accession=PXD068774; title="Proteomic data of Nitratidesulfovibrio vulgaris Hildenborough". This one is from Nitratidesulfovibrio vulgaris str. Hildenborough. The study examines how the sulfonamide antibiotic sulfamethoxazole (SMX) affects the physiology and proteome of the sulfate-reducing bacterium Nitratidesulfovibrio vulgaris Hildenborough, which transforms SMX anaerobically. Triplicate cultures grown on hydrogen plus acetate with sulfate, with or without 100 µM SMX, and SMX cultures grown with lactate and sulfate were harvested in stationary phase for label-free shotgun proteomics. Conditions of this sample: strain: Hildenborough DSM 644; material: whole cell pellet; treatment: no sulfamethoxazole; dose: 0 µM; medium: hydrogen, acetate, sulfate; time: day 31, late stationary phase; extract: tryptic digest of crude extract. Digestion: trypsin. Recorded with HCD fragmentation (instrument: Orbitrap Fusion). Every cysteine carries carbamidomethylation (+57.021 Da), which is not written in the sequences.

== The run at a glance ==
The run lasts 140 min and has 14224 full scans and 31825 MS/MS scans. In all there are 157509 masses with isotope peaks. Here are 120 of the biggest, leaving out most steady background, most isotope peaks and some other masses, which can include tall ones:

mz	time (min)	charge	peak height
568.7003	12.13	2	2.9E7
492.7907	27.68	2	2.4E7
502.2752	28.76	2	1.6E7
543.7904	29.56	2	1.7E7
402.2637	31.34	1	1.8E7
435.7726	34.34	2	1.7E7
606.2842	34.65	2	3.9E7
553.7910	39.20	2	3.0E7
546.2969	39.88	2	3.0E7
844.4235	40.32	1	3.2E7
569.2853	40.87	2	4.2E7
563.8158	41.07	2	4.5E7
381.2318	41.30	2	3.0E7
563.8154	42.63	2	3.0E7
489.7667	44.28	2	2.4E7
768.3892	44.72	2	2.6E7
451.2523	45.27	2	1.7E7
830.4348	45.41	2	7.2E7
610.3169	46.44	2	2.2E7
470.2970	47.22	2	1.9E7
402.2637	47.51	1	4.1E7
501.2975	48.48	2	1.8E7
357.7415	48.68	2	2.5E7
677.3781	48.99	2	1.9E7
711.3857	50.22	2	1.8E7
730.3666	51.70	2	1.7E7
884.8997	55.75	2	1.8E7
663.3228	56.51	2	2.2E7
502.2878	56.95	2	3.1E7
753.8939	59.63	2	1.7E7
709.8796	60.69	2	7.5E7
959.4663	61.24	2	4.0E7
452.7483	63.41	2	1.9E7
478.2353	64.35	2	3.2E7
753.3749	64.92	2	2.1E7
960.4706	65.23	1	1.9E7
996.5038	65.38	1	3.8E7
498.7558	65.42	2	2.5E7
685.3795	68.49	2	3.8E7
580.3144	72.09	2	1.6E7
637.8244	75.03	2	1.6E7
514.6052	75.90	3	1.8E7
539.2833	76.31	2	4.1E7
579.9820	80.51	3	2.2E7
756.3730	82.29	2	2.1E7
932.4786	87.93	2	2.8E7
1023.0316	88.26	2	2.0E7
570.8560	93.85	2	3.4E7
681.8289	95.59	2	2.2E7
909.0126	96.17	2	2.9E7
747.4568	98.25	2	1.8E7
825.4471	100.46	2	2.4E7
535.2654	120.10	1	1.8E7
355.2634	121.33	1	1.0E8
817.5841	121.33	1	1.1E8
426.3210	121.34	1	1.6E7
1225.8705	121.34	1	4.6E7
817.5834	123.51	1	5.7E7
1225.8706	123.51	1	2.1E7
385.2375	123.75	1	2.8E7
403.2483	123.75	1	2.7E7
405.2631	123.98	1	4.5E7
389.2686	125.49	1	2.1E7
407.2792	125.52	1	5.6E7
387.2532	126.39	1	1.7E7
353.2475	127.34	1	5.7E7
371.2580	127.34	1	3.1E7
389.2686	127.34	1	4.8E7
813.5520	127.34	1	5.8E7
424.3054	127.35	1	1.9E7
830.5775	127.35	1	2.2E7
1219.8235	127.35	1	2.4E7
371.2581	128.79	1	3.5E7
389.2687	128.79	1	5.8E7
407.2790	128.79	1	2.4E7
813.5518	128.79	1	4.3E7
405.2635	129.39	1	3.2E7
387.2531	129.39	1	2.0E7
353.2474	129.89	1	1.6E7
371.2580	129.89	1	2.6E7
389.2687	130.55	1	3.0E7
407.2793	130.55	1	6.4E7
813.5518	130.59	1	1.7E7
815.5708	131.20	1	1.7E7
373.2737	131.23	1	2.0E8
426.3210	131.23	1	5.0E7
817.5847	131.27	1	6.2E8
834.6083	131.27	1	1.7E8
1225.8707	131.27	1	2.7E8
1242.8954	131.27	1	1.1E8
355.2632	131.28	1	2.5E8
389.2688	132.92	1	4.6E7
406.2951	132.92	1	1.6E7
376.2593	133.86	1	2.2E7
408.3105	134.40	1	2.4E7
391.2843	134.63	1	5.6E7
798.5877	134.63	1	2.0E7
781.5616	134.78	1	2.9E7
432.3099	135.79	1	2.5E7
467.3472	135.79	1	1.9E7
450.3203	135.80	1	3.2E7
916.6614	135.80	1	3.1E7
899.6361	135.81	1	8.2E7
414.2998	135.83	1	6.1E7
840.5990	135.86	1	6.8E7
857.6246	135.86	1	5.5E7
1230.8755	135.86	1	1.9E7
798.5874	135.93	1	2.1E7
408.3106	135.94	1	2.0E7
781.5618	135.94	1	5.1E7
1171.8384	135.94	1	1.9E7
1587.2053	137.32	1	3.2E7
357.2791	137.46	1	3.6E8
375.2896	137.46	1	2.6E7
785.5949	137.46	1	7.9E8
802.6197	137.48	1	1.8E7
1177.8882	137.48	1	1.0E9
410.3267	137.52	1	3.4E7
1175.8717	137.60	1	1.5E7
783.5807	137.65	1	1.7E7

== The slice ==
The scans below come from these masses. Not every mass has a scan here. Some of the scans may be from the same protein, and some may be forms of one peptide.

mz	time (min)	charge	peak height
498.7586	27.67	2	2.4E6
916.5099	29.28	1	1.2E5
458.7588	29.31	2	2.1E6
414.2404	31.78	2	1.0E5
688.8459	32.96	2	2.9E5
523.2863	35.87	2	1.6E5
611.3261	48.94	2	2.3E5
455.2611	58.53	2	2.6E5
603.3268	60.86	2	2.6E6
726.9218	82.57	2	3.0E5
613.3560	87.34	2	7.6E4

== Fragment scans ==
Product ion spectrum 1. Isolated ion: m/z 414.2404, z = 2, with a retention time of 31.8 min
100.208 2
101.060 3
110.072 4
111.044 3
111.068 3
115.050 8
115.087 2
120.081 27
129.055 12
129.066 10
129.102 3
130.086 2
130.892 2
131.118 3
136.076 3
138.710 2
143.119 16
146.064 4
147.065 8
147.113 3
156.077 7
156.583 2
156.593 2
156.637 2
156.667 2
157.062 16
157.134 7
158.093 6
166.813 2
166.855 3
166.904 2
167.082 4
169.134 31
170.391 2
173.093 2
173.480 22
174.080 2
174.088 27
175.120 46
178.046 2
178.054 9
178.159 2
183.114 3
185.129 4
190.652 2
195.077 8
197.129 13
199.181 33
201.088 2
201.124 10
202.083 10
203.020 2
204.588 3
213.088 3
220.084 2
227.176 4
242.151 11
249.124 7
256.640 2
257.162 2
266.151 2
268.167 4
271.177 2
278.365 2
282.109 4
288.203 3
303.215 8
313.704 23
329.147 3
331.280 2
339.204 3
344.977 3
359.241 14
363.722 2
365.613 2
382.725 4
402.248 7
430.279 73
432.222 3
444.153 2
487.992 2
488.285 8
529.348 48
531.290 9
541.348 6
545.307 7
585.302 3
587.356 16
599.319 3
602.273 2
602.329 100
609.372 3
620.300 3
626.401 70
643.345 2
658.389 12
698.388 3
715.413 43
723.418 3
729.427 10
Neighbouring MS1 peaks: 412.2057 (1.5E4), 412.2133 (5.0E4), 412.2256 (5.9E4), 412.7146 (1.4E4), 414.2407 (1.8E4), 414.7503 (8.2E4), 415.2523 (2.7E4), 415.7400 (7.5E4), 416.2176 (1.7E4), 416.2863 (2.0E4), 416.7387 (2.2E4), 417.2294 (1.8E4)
Peptide call: NSPVAALR
Match confidence: 0.99
Source protein: Uncharacterized protein (DVU_1177, Q72CV6)
Assignments: 158.093 y1-NH3, 174.088 a2, 175.120 y1, 202.083 b2, 242.151 internal-VAA, 268.167 internal-PVA, 271.177 y2-NH3, 282.109 b3-NH3, 288.203 y2, 313.704 y6(2+), 339.204 internal-PVAA, 359.241 y3, 430.279 y4, 529.348 y5, 609.372 y6-NH3, 626.401 y6

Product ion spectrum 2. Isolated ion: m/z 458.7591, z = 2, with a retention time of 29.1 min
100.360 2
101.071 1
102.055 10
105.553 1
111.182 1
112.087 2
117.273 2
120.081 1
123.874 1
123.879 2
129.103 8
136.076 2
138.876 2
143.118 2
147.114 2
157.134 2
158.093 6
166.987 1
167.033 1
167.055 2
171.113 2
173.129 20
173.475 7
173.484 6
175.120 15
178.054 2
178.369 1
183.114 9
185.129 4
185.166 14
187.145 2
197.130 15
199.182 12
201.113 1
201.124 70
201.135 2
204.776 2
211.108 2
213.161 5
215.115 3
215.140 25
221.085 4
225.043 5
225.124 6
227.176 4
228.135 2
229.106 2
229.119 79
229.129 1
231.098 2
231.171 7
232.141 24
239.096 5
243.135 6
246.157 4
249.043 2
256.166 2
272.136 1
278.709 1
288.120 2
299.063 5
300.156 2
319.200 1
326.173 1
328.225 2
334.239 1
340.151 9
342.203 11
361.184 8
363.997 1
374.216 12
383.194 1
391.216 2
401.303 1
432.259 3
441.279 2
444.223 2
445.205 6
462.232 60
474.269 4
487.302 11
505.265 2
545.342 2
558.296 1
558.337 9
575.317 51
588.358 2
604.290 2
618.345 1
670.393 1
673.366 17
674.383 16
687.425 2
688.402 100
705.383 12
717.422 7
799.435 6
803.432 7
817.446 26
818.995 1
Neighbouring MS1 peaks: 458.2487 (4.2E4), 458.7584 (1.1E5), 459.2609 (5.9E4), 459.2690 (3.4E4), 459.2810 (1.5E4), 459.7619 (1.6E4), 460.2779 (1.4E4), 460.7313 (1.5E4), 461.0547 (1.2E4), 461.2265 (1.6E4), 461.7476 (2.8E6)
Peptide call: VELITEGR
Match confidence: 0.99
Source protein: Large ribosomal subunit protein bL19 (rplS, Q72DU4)
Assignments: 102.055 imm E, 112.087 imm R-NH3, 158.093 y1-NH3, 175.120 y1, 187.145 internal-IT-CO, 197.130 internal-IT-H2O, 199.182 internal-LI-CO, 201.124 a2, 211.108 b2-H2O, 215.115 y2-NH3, 215.140 internal-IT, 225.124 internal-EL-H2O, 227.176 internal-LI, 229.119 b2, 231.098 internal-TE, 232.141 y2, 243.135 internal-EL, 288.120 internal-TEG, 328.225 internal-LIT, 342.203 b3, 361.184 y3, 444.223 y4-H2O, 445.205 y4-NH3, 462.232 y4, 558.296 y5-NH3, 575.317 y5, 670.393 y6-H2O, 688.402 y6, 799.435 y7-H2O, 817.446 y7

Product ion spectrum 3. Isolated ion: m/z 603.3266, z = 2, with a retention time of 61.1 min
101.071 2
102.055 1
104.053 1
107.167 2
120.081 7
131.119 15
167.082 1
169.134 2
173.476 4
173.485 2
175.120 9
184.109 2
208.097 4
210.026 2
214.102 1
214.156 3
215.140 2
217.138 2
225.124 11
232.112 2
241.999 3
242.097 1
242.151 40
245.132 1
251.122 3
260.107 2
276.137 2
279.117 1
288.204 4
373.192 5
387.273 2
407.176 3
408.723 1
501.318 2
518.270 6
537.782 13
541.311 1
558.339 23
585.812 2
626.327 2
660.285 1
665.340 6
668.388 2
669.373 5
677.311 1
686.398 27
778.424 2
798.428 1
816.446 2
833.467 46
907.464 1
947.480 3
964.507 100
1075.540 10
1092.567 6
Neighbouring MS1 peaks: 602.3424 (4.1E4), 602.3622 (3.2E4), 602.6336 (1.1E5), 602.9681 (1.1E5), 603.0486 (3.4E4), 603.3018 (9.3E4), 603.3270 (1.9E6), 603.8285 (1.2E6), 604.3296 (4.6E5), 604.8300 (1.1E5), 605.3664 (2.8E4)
Peptide call: IQMFQGNVIR
Match confidence: 0.99
Source protein: Large ribosomal subunit protein bL19 (rplS, Q72DU4)
Assignments: 101.071 imm Q, 104.053 imm M, 120.081 imm F, 175.120 y1, 214.156 a2, 225.124 b2-NH3, 232.112 internal-QM-CO, 242.151 b2, 251.122 internal-MF-CO, 260.107 internal-QM, 276.137 internal-FQ, 279.117 internal-MF, 288.204 y2, 373.192 b3, 387.273 y3, 407.176 internal-QMF, 408.723 y7-NH3(2+), 501.318 y4, 541.311 y5-NH3, 558.339 y5, 669.373 y6-NH3, 686.398 y6, 816.446 y7-NH3, 833.467 y7, 947.480 y8-NH3, 964.507 y8, 1075.540 y9-NH3, 1092.567 y9
Probable co-eluting peptide: LMTPAQQEELFGNTAR (3+), giving 245.132 b2, 518.270 y5, 665.340 y6, 778.424 y7, 907.464 y8

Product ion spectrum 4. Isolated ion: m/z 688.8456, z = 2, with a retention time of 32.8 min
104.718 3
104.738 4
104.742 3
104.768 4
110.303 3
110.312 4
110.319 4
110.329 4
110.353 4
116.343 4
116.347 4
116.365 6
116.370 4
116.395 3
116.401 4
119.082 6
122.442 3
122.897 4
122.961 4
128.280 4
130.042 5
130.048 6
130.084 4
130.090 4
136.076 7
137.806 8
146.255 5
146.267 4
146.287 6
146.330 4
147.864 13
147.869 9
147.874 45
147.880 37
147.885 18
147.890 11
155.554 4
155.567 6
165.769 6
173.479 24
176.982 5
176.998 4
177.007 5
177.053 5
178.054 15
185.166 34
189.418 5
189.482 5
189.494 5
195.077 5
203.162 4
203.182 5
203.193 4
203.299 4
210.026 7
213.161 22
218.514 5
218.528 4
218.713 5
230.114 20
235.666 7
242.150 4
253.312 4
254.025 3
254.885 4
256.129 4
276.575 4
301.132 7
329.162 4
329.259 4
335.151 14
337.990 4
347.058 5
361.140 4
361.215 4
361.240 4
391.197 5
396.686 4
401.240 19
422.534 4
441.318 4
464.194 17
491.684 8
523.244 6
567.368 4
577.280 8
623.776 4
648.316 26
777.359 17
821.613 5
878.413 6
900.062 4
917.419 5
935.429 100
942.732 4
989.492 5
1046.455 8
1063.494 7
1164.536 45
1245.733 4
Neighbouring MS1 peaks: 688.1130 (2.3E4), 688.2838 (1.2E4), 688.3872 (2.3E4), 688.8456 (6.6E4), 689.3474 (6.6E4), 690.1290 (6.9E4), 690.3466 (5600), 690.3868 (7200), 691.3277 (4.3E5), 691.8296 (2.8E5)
Peptide call: LVTQGTEAIECR
Match confidence: 0.99
Source protein: Uncharacterized protein (DVU_1177, Q72CV6)
Assignments: 185.166 a2, 213.161 b2, 335.151 y2, 464.194 y3, 523.244 y9-H2O(2+), 577.280 y4, 648.316 y5, 777.359 y6, 878.413 y7, 917.419 y8-H2O, 935.429 y8, 1046.455 y9-NH3, 1063.494 y9, 1164.536 y10

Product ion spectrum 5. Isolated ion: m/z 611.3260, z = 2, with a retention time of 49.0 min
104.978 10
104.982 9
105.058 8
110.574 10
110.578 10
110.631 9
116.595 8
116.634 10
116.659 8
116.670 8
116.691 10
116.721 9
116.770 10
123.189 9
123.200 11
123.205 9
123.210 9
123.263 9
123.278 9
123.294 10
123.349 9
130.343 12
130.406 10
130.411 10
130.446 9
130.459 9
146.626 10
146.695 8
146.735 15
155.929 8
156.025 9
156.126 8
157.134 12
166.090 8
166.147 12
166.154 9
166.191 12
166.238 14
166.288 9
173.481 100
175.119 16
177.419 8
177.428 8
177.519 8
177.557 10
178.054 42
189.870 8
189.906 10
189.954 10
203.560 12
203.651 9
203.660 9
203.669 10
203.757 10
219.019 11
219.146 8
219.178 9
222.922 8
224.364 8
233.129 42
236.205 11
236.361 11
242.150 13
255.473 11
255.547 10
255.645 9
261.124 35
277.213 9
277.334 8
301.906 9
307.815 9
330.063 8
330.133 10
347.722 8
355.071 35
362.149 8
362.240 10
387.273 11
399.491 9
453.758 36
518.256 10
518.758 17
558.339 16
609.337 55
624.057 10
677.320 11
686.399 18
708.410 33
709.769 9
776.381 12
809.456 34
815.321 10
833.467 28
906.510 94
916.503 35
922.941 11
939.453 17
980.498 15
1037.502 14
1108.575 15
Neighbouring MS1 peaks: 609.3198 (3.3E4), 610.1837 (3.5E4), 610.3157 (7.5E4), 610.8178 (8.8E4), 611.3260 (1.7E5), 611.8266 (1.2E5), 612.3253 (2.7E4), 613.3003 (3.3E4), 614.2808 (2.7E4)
Relative to scan 3, the neutral mass is about 16.00 Da heavier. Recurring here: that scan's b2, y1, y3, y5, y6 and y7. Shifted by that mass: scan 3's y8 to 980.498, y9 to 1108.575.
Peptide call: IQM(+15.99)FQGNVIR
Match confidence: 0.90
Source protein: Large ribosomal subunit protein bL19 (rplS, Q72DU4)
Assignments: 175.119 y1, 242.150 b2, 387.273 y3, 558.339 y5, 686.399 y6, 833.467 y7, 916.503 y8-CH4SO, 980.498 y8, 1108.575 y9
Probable co-eluting peptide: LSDPTVSFVTR (2+), giving 609.337 y5, 708.410 y6, 809.456 y7, 906.510 y8

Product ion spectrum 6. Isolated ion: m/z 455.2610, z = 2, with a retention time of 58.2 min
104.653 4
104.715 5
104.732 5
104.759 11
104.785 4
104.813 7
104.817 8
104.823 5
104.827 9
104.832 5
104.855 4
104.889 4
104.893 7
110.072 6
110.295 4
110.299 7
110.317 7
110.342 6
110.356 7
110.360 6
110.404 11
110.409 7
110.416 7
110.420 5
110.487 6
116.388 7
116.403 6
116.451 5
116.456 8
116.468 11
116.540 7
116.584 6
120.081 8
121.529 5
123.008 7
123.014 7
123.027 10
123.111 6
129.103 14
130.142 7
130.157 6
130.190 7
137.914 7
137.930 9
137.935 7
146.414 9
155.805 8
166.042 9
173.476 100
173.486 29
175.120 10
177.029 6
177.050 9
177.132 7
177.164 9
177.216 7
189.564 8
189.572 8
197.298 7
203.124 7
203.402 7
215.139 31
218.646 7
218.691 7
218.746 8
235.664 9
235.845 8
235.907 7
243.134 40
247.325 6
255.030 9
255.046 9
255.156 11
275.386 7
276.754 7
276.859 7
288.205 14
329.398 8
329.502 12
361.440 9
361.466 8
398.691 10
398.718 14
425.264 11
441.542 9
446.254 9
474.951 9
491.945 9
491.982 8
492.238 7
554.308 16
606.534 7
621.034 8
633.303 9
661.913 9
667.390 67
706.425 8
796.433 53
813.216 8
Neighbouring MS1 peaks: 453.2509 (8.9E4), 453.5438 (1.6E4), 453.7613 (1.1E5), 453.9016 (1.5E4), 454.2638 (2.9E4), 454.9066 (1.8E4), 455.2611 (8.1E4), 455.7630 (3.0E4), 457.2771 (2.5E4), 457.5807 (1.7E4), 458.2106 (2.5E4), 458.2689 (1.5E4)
Peptide call: IELEHLR
Match confidence: 0.95
Source protein: Large ribosomal subunit protein bL19 (rplS, Q72DU4)
Assignments: 110.072 imm H, 175.120 y1, 215.139 a2, 243.134 b2, 288.205 y2, 398.718 y6(2+), 425.264 y3, 446.254 precursor-H2O(2+), 554.308 y4, 667.390 y5, 796.433 y6

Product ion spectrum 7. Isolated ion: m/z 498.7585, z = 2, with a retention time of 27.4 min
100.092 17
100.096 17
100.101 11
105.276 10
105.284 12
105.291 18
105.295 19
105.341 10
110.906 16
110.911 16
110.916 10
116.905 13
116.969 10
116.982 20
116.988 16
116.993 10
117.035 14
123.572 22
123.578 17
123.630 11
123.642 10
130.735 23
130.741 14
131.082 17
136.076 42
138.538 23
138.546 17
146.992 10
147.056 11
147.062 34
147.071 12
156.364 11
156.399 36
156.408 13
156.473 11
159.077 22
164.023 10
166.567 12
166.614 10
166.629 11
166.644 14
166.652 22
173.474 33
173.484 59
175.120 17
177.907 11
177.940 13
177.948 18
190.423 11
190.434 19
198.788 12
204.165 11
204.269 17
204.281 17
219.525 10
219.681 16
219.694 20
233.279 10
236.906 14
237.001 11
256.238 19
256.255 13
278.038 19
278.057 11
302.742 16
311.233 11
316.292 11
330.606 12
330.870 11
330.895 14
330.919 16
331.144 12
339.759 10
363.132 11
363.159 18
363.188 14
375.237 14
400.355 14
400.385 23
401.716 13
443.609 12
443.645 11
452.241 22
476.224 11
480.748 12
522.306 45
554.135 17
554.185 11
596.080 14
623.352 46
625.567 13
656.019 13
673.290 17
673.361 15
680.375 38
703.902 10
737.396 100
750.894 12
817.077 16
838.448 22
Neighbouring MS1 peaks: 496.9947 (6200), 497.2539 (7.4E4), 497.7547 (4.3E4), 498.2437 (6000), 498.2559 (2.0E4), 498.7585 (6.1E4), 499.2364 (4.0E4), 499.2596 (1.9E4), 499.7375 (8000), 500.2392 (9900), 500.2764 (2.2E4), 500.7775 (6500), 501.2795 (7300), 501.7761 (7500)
Peptide call: GTTGGTFTVR
Match confidence: 0.99
Source protein: Large ribosomal subunit protein bL19 (rplS, Q72DU4)
Assignments: 131.082 a2, 159.077 b2, 175.120 y1, 375.237 y3, 522.306 y4, 623.352 y5, 680.375 y6, 737.396 y7, 838.448 y8

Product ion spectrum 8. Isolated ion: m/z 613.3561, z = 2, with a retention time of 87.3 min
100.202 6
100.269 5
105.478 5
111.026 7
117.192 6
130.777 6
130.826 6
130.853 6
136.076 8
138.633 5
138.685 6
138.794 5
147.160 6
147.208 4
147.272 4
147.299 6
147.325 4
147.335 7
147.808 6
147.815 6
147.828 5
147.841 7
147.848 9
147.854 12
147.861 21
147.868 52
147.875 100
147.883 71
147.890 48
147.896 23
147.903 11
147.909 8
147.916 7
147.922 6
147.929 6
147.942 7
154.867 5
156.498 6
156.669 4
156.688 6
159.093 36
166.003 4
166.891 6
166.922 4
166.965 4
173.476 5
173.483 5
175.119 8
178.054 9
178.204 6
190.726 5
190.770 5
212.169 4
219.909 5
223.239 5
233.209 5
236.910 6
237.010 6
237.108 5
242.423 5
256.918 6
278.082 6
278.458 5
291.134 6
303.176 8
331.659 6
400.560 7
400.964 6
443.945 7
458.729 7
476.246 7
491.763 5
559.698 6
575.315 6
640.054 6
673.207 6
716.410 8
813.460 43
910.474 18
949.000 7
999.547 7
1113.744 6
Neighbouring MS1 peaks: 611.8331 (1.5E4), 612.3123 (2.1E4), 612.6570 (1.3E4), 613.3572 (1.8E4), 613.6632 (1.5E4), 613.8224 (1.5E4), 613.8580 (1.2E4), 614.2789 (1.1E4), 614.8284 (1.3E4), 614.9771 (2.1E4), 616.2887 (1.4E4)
Peptide call: LLWPALAQASR
Match confidence: 0.90
Source protein: Glycolate oxidase, iron-sulfur subunit, putative (DVU_0826, Q72DV3)
Assignments: 159.093 imm W, 175.119 y1, 491.763 y9-NH3(2+), 716.410 y7, 813.460 y8, 999.547 y9

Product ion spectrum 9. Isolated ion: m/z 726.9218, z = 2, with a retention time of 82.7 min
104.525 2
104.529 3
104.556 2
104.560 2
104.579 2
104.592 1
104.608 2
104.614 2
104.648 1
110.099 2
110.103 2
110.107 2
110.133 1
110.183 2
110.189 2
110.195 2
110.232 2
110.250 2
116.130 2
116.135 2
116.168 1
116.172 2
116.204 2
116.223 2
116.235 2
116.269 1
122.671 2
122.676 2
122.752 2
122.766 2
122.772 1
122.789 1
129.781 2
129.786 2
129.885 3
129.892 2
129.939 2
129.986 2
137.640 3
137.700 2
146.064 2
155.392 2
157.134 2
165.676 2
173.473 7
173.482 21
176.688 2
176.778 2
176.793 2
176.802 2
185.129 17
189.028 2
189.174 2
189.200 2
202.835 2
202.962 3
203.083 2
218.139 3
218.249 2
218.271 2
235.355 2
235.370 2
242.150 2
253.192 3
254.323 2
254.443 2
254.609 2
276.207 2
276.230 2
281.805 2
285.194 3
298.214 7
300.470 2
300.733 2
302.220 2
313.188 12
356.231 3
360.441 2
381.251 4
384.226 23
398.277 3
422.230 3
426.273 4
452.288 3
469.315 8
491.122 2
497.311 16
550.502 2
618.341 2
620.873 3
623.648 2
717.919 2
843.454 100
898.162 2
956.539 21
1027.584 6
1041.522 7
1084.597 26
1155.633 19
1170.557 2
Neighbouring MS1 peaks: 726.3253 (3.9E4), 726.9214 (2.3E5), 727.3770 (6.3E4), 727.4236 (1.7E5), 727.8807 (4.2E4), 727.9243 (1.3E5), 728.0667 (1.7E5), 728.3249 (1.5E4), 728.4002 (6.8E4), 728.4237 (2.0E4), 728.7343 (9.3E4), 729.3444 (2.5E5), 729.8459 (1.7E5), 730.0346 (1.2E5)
Peptide call: IAIAGALPGAAGIAMR
Match confidence: 0.90
Source protein: Uncharacterized protein (DVU_1177, Q72CV6)
Assignments: 157.134 a2, 185.129 b2, 242.150 internal-IAG, 298.214 b3, 313.188 internal-AIAG, 398.277 a5, 422.230 y9(2+), 426.273 b5, 469.315 a6, 497.311 b6, 618.341 y6, 717.919 precursor-H2O(2+), 843.454 y9, 956.539 y10, 1027.584 y11, 1084.597 y12, 1155.633 y13

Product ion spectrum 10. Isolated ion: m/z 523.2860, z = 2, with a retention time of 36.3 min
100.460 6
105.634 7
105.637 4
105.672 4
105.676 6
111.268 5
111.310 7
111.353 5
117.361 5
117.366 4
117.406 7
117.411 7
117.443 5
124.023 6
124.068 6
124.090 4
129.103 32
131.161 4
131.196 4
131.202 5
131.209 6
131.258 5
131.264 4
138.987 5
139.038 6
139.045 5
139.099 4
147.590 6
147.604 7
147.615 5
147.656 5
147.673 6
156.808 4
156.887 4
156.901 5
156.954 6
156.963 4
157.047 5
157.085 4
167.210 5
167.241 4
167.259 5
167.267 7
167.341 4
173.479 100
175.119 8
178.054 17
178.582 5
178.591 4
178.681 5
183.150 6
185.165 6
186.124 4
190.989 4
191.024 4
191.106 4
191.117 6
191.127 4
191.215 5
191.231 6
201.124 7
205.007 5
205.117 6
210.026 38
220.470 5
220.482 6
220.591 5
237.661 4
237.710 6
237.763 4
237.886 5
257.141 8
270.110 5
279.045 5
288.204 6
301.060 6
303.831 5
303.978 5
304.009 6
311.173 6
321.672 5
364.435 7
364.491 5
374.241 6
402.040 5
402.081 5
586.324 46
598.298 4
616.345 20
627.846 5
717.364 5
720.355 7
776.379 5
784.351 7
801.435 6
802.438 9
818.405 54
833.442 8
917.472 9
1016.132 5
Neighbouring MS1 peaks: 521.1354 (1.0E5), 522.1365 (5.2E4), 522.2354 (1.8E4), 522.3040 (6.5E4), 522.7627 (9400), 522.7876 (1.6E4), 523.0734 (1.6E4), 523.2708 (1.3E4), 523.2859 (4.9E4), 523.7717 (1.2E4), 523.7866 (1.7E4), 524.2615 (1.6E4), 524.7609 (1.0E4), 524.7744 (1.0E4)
Peptide call: KVSDGVGVER
Match confidence: 0.99
Source protein: Large ribosomal subunit protein bL19 (rplS, Q72DU4)
Assignments: 175.119 y1, 586.324 b6, 616.345 y6, 818.405 y8, 917.472 y9

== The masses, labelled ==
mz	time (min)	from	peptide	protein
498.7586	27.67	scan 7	GTTGGTFTVR	rplS
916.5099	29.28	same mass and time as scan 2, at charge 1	VELITEGR	rplS
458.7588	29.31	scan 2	VELITEGR	rplS
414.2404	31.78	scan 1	NSPVAALR	Uncharacterized protein (Q72CV6)
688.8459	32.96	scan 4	LVTQGTEAIECR	Uncharacterized protein (Q72CV6)
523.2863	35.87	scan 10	KVSDGVGVER	rplS
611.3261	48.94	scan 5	IQM(+15.99)FQGNVIR	rplS
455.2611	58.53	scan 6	IELEHLR	rplS
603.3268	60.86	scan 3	IQMFQGNVIR	rplS
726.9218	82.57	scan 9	IAIAGALPGAAGIAMR	Uncharacterized protein (Q72CV6)
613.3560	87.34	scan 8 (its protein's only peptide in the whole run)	LLWPALAQASR	Glycolate oxidase, iron-sulfur subunit, putative (Q72DV3) (rests on one peptide)

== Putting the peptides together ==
- Scans 1, 4 and 9: 3 peptides of Uncharacterized protein (DVU_1177, Q72CV6). These scans cover residues 95-110, 112-119 and 194-205 of its 220 residues.
- Scans 2, 3, 5, 6, 7 and 10: 5 peptides of Large ribosomal subunit protein bL19 (rplS, Q72DU4). These scans cover residues 7-13, 39-48, 52-71 and 83-90 of its 115 residues.